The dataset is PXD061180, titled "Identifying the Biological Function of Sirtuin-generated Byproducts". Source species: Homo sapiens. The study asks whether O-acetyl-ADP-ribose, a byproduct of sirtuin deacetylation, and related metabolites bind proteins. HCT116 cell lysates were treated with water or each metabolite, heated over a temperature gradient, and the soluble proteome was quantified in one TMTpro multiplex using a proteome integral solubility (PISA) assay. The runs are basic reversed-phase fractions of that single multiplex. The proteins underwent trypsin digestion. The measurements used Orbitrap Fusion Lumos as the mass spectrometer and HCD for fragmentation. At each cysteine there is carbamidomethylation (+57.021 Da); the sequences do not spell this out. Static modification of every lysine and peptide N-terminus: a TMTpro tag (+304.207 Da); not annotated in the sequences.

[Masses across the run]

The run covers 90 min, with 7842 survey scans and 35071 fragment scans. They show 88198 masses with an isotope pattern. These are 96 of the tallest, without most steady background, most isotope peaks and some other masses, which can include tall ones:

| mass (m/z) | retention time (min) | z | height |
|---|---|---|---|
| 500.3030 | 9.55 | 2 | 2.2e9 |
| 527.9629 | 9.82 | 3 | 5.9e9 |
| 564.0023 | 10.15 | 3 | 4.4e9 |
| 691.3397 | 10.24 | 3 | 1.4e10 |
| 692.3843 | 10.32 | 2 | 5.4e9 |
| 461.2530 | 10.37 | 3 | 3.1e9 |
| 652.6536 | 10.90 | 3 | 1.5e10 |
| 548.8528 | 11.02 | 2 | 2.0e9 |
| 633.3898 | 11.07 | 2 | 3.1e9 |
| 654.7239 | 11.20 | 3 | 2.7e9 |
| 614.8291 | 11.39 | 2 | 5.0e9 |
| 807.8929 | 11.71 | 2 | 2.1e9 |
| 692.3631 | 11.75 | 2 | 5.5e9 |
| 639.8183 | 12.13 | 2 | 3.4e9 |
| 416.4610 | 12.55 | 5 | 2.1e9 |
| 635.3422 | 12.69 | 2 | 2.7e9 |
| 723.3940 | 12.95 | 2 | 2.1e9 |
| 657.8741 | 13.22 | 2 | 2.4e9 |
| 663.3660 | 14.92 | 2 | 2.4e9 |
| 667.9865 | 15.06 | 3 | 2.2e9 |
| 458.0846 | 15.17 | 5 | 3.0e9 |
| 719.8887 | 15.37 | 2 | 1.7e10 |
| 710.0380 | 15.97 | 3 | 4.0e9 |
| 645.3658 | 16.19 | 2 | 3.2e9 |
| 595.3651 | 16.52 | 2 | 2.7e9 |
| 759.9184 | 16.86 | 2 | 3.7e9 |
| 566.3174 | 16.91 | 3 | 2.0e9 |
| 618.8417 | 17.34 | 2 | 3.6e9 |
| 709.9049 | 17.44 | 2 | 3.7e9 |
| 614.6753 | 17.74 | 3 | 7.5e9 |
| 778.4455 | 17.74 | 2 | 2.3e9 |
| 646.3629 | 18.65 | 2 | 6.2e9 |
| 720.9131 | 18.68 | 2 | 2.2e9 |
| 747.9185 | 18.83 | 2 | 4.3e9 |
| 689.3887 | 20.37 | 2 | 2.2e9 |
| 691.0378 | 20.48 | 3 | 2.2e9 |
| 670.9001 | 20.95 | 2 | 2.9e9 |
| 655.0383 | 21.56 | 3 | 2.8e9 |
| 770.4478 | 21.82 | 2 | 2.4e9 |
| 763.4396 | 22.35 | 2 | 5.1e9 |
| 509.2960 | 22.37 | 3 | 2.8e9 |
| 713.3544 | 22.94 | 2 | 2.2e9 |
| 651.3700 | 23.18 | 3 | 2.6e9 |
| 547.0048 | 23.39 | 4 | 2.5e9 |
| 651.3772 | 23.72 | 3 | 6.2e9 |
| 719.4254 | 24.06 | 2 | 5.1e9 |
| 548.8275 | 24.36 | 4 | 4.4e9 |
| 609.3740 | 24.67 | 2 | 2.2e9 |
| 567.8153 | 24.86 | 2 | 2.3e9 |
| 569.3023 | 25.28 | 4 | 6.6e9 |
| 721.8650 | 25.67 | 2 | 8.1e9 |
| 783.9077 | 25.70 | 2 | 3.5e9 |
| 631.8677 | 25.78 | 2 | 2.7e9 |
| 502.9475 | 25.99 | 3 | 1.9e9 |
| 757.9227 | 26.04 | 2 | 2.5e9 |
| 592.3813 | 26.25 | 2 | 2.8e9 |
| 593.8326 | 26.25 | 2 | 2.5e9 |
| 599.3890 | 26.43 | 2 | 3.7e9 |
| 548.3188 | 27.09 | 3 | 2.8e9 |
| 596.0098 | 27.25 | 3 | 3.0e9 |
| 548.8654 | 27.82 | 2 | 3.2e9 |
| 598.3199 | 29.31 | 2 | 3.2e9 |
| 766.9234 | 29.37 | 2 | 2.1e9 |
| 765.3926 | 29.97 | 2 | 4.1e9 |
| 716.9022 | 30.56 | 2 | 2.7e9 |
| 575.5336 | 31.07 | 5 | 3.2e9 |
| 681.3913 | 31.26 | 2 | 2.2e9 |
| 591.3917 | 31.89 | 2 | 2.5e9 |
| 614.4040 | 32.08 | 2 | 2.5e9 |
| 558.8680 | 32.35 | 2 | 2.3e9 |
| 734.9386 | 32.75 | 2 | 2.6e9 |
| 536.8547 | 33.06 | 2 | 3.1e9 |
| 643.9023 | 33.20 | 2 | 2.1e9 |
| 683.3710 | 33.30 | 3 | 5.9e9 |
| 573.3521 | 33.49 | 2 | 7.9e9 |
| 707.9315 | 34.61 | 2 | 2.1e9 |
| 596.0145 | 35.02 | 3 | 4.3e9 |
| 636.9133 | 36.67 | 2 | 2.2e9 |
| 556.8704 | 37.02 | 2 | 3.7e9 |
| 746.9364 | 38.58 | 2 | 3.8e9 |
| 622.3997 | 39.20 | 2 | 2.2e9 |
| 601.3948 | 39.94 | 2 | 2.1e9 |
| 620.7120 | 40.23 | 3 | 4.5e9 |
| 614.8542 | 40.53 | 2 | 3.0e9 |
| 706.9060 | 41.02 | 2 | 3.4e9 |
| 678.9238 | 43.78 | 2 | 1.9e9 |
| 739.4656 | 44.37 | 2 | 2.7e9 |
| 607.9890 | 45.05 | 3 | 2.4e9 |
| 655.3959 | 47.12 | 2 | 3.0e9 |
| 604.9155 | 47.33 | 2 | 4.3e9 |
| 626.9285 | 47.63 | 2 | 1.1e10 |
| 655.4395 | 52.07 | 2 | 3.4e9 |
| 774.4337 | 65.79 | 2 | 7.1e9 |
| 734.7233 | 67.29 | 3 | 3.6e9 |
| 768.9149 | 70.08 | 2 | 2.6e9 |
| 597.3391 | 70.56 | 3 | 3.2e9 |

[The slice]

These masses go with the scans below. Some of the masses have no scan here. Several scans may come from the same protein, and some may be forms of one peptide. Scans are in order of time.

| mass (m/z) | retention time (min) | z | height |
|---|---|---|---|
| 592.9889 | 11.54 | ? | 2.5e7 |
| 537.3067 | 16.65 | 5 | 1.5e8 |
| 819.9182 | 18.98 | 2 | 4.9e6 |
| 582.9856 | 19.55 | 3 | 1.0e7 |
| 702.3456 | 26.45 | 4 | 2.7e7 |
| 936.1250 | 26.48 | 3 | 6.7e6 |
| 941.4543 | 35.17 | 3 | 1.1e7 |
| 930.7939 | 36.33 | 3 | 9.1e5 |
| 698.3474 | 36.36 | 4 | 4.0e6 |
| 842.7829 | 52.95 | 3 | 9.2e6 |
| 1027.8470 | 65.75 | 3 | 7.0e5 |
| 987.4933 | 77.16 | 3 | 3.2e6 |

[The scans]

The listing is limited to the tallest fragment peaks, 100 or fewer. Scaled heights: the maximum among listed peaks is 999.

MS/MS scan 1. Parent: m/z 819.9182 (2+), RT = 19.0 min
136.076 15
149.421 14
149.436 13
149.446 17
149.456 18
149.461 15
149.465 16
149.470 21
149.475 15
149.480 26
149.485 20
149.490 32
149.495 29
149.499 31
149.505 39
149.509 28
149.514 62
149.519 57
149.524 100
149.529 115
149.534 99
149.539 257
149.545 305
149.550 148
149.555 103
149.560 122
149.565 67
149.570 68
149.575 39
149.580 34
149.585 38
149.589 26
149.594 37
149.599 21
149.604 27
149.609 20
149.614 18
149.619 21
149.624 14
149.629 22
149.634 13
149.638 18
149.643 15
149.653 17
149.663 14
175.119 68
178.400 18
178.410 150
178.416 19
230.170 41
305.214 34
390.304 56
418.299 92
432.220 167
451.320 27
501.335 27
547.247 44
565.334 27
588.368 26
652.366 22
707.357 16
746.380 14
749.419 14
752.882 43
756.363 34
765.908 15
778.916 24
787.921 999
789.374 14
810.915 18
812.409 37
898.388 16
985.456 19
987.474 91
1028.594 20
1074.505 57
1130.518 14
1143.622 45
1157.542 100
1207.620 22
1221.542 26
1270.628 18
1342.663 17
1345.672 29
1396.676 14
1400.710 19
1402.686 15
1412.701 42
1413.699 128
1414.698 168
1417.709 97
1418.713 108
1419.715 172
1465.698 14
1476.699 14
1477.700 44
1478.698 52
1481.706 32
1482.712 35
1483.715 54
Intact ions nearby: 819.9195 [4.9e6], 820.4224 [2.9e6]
Peaks accounted for: 175.119 y1 +R; 432.220 y3 +QE; 547.247 y4 +D; 789.374 y6 +LE; 987.474 y8 +PT; 1074.505 y9 +S; 1221.542 y10 +M[Oxidation]; 418.299 b1 +L; 565.334 b2 +M[Oxidation]; 652.366 b3 +S; 749.419 b4 +P; 1207.620 b8; 1157.542 y10-CH4SO; 501.335 b2-CH4SO; 588.368 b3-CH4SO; 1028.594 b7-CH4SO; 1143.622 b8-CH4SO; 390.304 a1; 787.921 precursor-CH4SO++; 810.915 precursor-H2O++; 305.214 intact tag
Proposed peptide: LM[Oxidation]SPTLEDQER (80%)

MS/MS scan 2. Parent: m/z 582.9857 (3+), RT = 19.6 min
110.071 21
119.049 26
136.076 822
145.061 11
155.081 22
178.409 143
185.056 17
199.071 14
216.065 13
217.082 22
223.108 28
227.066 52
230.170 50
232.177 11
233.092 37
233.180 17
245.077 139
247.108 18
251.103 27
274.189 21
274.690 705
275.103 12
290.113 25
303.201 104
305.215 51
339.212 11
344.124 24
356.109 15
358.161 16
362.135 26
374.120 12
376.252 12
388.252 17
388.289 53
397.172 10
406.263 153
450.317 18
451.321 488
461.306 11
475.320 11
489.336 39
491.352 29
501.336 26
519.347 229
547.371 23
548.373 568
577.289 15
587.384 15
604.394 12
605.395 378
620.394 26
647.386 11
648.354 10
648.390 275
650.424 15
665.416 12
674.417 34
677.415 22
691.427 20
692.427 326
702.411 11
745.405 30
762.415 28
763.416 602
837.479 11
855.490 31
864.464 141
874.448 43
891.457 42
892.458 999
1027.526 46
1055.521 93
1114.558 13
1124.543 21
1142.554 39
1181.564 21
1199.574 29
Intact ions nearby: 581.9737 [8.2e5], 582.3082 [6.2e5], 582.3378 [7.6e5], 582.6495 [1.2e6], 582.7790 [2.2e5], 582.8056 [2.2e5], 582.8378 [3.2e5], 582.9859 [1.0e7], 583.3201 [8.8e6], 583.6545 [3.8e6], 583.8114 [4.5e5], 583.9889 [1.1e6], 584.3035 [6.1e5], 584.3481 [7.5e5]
Peaks accounted for: 451.321 y1 +K; 548.373 y2 +P; 274.690 y2++; 605.395 y3 +G; 303.201 y3++; 692.427 y4 +S; 855.490 y5 +Y; 406.263 b1 +T; 519.347 b2 +I; 648.390 b3 +E; 763.416 b4 +D; 892.458 b5 +E; 1055.521 b6 +Y; 1142.554 b7 +S; 1199.574 b8 +G; 587.384 y3-H2O; 674.417 y4-H2O; 837.479 y5-H2O; 501.336 b2-H2O; 745.405 b4-H2O; 874.448 b5-H2O; 1124.543 b7-H2O; 1181.564 b8-H2O; 491.352 a2; 620.394 a3; 864.464 a5; 1027.526 a6; 1114.558 a7; 145.061 int SG; 155.081 int GP; 217.082 int ED-CO; 223.108 int YS-CO; 227.066 int ED-H2O; 233.092 int YS-H2O; 245.077 int ED; 251.103 int YS; 356.109 int EDE-H2O; 358.161 int IED; 374.120 int EDE; 136.076 Y immonium; 305.215 intact tag
Proposed peptide: TIEDEYSGPK (99%)

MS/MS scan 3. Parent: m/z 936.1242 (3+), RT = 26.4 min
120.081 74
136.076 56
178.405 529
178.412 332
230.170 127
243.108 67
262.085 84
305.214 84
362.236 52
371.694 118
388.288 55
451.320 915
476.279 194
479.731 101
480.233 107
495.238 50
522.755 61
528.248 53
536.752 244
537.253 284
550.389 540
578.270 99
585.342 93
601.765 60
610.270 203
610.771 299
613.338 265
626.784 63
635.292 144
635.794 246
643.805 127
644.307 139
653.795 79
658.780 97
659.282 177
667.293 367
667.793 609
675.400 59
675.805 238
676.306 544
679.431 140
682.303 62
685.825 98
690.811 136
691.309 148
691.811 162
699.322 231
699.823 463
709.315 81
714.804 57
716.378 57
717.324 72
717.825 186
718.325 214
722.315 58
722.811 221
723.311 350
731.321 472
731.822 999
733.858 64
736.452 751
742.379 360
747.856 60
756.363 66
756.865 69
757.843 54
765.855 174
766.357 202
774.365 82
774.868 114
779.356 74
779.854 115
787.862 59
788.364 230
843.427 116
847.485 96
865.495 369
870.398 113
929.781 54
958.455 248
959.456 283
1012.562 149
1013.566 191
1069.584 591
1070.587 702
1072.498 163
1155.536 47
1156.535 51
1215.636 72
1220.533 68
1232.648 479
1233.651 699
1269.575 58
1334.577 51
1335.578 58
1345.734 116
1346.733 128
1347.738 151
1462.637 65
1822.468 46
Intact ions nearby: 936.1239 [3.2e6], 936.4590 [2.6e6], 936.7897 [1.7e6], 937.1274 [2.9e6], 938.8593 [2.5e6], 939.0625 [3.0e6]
Peaks accounted for: 451.320 y1 +K; 550.389 y2 +V; 679.431 y3 +E; 736.452 y4 +G; 865.495 y5 +E; 1012.562 y6 +F; 1069.584 y7 +G; 1232.648 y8 +Y; 1345.734 y9 +I; 362.236 b1 +G; 476.279 b2 +N; 613.338 b3 +H; 742.379 b4 +E; 371.694 b4++; 843.427 b5 +T; 958.455 b6 +D; 479.731 b6++; 1072.498 b7 +N; 536.752 b7++; 610.270 b8++ +M[Oxidation]; 667.293 b9++ +N; 731.321 b10++ +Q; 787.862 b11++ +I; 847.485 y5-H2O; 1155.536 b8-CH4SO; 1269.575 b9-CH4SO; 658.780 b9-NH3++; 722.315 b10-H2O++; 722.811 b10-NH3++; 779.356 b11-NH3++; 585.342 a3; 243.108 int NQ; 262.085 int NM[Oxidation]; 120.081 F immonium; 136.076 Y immonium; 305.214 intact tag; 480.233 b6++ 13C; 537.253 b7++ 13C; 610.771 b8++ 13C; 723.311 b10-NH3++ 13C; 779.854 b11-NH3++ 13C; 959.456 b6 13C; 1070.587 y7 13C; 1156.535 b8-CH4SO 13C; 1233.651 y8 13C; 1346.733 y9 13C; 1347.738 y9 13C2
Proposed peptide: GNHETDNM[Oxidation]NQIYGFEGEVK (99%)

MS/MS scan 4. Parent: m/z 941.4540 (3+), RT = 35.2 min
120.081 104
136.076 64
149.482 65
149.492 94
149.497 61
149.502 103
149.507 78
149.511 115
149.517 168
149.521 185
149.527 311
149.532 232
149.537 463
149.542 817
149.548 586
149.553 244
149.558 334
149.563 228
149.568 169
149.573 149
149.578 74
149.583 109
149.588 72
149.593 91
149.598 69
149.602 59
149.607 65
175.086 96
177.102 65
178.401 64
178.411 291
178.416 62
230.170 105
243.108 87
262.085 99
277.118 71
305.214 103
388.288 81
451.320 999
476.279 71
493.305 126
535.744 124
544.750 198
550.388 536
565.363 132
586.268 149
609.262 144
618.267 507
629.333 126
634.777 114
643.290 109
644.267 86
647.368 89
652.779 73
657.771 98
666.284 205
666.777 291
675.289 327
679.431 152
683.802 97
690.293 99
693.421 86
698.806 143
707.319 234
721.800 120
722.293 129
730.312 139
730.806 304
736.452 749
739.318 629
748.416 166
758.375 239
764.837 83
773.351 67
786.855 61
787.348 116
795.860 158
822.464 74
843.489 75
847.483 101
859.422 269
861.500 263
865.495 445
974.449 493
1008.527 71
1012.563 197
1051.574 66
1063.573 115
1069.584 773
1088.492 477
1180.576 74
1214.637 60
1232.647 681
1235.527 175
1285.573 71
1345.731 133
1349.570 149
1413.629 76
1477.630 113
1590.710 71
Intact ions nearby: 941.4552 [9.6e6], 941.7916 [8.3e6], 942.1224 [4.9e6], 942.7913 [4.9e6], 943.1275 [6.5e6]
Against scan 3, this peptide measures about 15.99 Da heavier. Shared peaks include that scan's y2, y3, y4, y5, y6, y7, y8 and y9. Shifted by that mass: scan 3's b3 to 629.333, b4 to 758.375, b5 to 859.422, b6 to 974.449, b7 to 1088.492.
Peaks accounted for: 451.320 y1 +K; 550.388 y2 +V; 679.431 y3 +E; 736.452 y4 +G; 865.495 y5 +E; 1012.563 y6 +F; 1069.584 y7 +G; 1232.647 y8 +Y; 1345.731 y9 +I; 476.279 b2 +GN; 629.333 b3 +H[Oxidation]; 758.375 b4 +E; 859.422 b5 +T; 974.449 b6 +D; 1088.492 b7 +N; 544.750 b7++; 1235.527 b8 +M[Oxidation]; 618.267 b8++; 1349.570 b9 +N; 675.289 b9++; 1477.630 b10 +Q; 739.318 b10++; 1590.710 b11 +I; 795.860 b11++; 847.483 y5-H2O; 1051.574 y7-H2O; 1214.637 y8-H2O; 535.744 b7-H2O++; 609.262 b8-H2O++; 1285.573 b9-CH4SO; 666.284 b9-H2O++; 666.777 b9-NH3++; 1413.629 b10-CH4SO; 730.312 b10-H2O++; 730.806 b10-NH3++; 786.855 b11-H2O++; 787.348 b11-NH3++; 243.108 int NQ; 262.085 int NM[Oxidation]; 277.118 int FE; 120.081 F immonium; 136.076 Y immonium; 305.214 intact tag
Proposed peptide: GNH[Oxidation]ETDNM[Oxidation]NQIYGFEGEVK (90%)

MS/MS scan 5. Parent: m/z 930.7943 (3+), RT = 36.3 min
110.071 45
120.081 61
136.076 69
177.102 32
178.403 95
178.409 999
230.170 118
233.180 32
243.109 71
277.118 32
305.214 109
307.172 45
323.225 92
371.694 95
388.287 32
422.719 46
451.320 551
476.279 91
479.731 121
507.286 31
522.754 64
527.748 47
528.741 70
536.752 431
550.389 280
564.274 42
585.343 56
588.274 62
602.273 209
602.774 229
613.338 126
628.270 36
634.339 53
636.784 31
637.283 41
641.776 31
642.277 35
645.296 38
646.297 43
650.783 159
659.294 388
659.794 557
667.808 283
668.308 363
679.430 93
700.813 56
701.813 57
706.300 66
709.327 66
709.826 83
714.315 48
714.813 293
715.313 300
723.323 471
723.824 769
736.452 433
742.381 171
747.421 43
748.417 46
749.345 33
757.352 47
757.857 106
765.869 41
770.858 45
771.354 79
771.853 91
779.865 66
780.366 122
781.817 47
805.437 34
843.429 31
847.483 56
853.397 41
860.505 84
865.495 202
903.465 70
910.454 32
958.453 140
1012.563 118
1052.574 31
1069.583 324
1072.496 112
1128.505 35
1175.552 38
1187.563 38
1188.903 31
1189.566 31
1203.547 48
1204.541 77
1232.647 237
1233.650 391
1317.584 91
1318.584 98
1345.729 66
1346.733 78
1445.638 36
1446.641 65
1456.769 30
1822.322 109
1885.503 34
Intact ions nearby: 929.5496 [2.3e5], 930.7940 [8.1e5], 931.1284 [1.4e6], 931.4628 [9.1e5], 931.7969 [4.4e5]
Relative to scan 3, this peptide measures about 15.99 Da lighter. The peaks in common include that scan's y2, y3, y4, y5, y6, y7, y8 and y9. Moved by the same mass, divided by the ion's charge: scan 3's b8++ to 602.273, b9++ to 659.294, b10++ to 723.323, b11++ to 779.865.
Peaks accounted for: 451.320 y1 +K; 550.389 y2 +V; 679.430 y3 +E; 736.452 y4 +G; 865.495 y5 +E; 1012.563 y6 +F; 1069.583 y7 +G; 1232.647 y8 +Y; 1345.729 y9 +I; 476.279 b2 +GN; 613.338 b3 +H; 307.172 b3++; 742.381 b4 +E; 371.694 b4++; 843.429 b5 +T; 958.453 b6 +D; 479.731 b6++; 1072.496 b7 +N; 536.752 b7++; 1203.547 b8 +M; 602.273 b8++; 1317.584 b9 +N; 659.294 b9++; 1445.638 b10 +Q; 723.323 b10++; 779.865 b11++ +I; 847.483 y5-H2O; 1456.769 y10-NH3; 527.748 b7-H2O++; 650.783 b9-NH3++; 714.315 b10-H2O++; 714.813 b10-NH3++; 770.858 b11-H2O++; 771.354 b11-NH3++; 585.343 a3; 243.109 int NQ; 277.118 int FE; 110.071 H immonium; 120.081 F immonium; 136.076 Y immonium; 305.214 intact tag; 602.774 b8++ 13C; 659.794 b9++ 13C; 715.313 b10-NH3++ 13C; 723.824 b10++ 13C; 771.853 b11-NH3++ 13C; 780.366 b11++ 13C; 1318.584 b9 13C; 1346.733 y9 13C
Proposed peptide: GNHETDNMNQIYGFEGEVK (99%)

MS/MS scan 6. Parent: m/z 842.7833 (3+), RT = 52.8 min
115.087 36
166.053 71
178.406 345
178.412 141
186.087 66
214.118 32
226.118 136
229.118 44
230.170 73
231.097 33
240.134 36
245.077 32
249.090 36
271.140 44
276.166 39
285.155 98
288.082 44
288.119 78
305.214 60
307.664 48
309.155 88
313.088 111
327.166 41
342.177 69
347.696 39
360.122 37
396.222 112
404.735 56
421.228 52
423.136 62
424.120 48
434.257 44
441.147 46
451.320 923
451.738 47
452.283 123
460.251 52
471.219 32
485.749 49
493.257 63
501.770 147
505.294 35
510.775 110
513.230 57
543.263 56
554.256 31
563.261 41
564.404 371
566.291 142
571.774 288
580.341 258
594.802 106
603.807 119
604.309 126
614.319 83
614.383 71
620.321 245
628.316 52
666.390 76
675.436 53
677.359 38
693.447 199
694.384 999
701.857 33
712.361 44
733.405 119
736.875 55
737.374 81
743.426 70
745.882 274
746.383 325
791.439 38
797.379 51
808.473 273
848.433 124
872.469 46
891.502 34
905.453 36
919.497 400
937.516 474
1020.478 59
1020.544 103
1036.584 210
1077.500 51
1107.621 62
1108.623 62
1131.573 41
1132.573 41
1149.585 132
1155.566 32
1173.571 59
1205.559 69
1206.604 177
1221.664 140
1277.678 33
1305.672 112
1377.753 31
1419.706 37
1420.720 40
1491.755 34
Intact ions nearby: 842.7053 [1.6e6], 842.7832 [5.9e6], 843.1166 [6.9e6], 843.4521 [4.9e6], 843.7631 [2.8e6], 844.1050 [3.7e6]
Peaks accounted for: 451.320 y1 +K; 564.404 y2 +I; 693.447 y3 +E; 808.473 y4 +D; 937.516 y5 +E; 1036.584 y6 +V; 1107.621 y7 +A; 1221.664 y8 +N; 1377.753 y10 +GV; 452.283 b1 +F; 580.341 b2 +Q; 694.384 b3 +N; 791.439 b4 +P; 919.497 b5 +Q; 1020.544 b6 +T; 1149.585 b7 +E; 1206.604 b8 +G; 1305.672 b9 +V; 675.436 y3-H2O; 396.222 y4-NH3++; 460.251 y5-H2O++; 677.359 b3-NH3; 1131.573 b7-H2O; 666.390 a3; 891.502 a5; 1277.678 a9; 186.087 int NA; 214.118 int VN; 226.118 int PQ; 229.118 int VE; 231.097 int TE; 245.077 int ED; 271.140 int GVN; 285.155 int VNA; 288.119 int TEG; 309.155 int PQT-H2O; 327.166 int PQT; 342.177 int GVNA; 513.230 int PQTEG; 305.214 intact tag; 1108.623 y7 13C; 1132.573 b7-H2O 13C
Proposed peptide: FQNPQTEGVNAVEDEIK (99%)

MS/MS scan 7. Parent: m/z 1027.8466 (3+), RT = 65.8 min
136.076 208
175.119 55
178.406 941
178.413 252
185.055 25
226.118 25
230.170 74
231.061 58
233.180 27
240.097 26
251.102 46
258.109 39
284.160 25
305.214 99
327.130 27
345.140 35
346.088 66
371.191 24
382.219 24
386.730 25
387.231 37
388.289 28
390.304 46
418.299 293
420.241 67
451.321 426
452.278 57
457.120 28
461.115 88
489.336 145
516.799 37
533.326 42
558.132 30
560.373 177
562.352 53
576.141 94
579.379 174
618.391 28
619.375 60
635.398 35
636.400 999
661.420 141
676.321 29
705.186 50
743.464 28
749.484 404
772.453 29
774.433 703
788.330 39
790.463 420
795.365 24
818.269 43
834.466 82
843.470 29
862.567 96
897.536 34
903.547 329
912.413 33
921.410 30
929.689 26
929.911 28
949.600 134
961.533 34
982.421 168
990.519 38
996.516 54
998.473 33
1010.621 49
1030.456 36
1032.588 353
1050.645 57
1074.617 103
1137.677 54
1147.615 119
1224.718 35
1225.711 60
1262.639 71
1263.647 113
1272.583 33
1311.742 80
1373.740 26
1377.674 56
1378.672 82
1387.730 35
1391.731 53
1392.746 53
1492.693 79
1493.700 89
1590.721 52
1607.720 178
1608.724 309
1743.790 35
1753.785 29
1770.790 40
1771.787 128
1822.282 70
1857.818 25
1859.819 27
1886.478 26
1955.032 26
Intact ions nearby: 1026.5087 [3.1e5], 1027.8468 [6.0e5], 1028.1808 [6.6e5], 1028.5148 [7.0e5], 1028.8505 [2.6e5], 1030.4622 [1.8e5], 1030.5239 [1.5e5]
Peaks accounted for: 451.321 y1 +K; 579.379 y2 +Q; 636.400 y3 +G; 749.484 y4 +L; 862.567 y5 +L; 949.600 y6 +S; 1050.645 y7 +T; 1137.677 y8 +S; 1224.718 y9 +S; 1311.742 y10 +S; 418.299 b1 +I; 489.336 b2 +A; 560.373 b3 +A; 661.420 b4 +T; 790.463 b5 +E; 903.547 b6 +L; 1032.588 b7 +E; 1147.615 b8 +D; 1262.639 b9 +D; 1377.674 b10 +D; 1492.693 b11 +D; 1607.720 b12 +D; 1770.790 b13 +Y; 1857.818 b14 +S; 562.352 y2-NH3; 618.391 y3-H2O; 619.375 y3-NH3; 772.453 b5-H2O; 390.304 a1; 231.061 int DD; 251.102 int YS; 346.088 int DDD; 461.115 int DDDD; 136.076 Y immonium; 305.214 intact tag; 1378.672 b10 13C; 1493.700 b11 13C; 1608.724 b12 13C
Proposed peptide: IAATELEDDDDDYSSSTSLLGQK (99%)

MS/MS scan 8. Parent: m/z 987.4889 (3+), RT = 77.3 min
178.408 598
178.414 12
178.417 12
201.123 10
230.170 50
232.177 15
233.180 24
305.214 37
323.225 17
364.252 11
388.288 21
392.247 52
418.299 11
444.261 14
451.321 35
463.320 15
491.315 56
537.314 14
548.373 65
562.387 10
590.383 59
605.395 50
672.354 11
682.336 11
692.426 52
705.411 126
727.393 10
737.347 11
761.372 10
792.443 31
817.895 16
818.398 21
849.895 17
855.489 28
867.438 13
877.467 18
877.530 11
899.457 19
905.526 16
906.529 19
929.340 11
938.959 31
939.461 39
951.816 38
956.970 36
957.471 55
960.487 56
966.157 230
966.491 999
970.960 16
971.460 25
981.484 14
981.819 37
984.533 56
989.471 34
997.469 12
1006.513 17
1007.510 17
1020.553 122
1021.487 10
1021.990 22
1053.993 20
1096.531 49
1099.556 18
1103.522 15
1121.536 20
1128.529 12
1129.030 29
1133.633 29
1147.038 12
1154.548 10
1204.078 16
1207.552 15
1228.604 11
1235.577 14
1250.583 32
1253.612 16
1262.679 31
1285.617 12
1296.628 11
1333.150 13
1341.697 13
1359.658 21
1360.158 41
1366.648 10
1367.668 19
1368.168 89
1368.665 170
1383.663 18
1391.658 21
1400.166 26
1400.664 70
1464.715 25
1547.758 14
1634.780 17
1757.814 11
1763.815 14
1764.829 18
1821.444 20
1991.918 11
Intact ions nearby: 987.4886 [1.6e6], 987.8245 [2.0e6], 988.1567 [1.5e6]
Compared with scan 2, this peptide measures about 1213.51 Da heavier. The peaks in common include scan 2's y1, y2, y3, y4 and y5.
Peaks accounted for: 451.321 y1 +K; 548.373 y2 +P; 605.395 y3 +G; 692.426 y4 +S; 855.489 y5 +Y; 984.533 y6 +E; 1121.536 y7 +D[Cation:Na]; 1250.583 y8 +E; 682.336 y9++ +I; 1464.715 y10 +T; 849.895 y12++ +SM[Oxidation]; 970.960 y14++ +IE; 1128.529 y17++ +SLD; 1235.577 y19++ +VD; 392.247 b1 +S; 491.315 b2 +V; 590.383 b3 +V; 705.411 b4 +D; 792.443 b5 +S; 905.526 b6 +L; 1020.553 b7 +D; 1133.633 b8 +I; 1262.679 b9 +E; 1103.522 y7-H2O; 1547.758 y11-CH4SO; 1634.780 y12-CH4SO; 817.895 y12-CH4SO++; 938.959 y14-CH4SO++; 1096.531 y17-CH4SO++; 364.252 a1; 463.320 a2; 562.387 a3; 877.530 a6; 966.157 precursor-CH4SO+++; 981.484 precursor-H2O+++; 981.819 precursor-NH3+++; 305.214 intact tag; 818.398 y12-CH4SO++ 13C; 939.461 y14-CH4SO++ 13C; 971.460 y14++ 13C; 1129.030 y17++ 13C
Proposed peptide: SVVDSLDIESM[Oxidation]TIEDEYSGPK and a sodium ion in place of a proton (+21.982 Da), position not fixed by the fragments (90%)

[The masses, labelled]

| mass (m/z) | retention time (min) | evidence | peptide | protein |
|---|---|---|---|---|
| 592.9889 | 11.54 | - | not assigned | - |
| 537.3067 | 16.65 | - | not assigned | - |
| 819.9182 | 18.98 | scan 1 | LM[Oxidation]SPTLEDQER (uncertain) | SF3B1, if the peptide is right |
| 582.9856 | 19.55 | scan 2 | TIEDEYSGPK | PPP5C |
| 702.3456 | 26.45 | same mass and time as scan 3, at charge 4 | GNHETDNM[Oxidation]NQIYGFEGEVK | PPP5C |
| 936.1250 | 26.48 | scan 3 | GNHETDNM[Oxidation]NQIYGFEGEVK | PPP5C |
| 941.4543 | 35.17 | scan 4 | GNH[Oxidation]ETDNM[Oxidation]NQIYGFEGEVK | PPP5C |
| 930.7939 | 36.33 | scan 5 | GNHETDNMNQIYGFEGEVK | PPP5C |
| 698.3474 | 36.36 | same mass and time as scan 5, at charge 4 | GNHETDNMNQIYGFEGEVK | PPP5C |
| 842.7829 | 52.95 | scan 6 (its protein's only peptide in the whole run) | FQNPQTEGVNAVEDEIK | AAK1 (rests on one peptide) |
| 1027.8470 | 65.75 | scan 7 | IAATELEDDDDDYSSSTSLLGQK | SF3B1 |
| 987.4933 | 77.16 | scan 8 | SVVDSLDIESM[Oxidation]TIEDEYSGPK with a sodium ion in place of a proton (+21.982 Da); the site is not settled | PPP5C |

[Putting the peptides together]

- Scans 2, 3, 4, 5 and 8: 3 peptides of Serine/threonine-protein phosphatase 5 (PPP5C, P53041). These scans cover residues 160-180 and 302-320 of its 499 residues.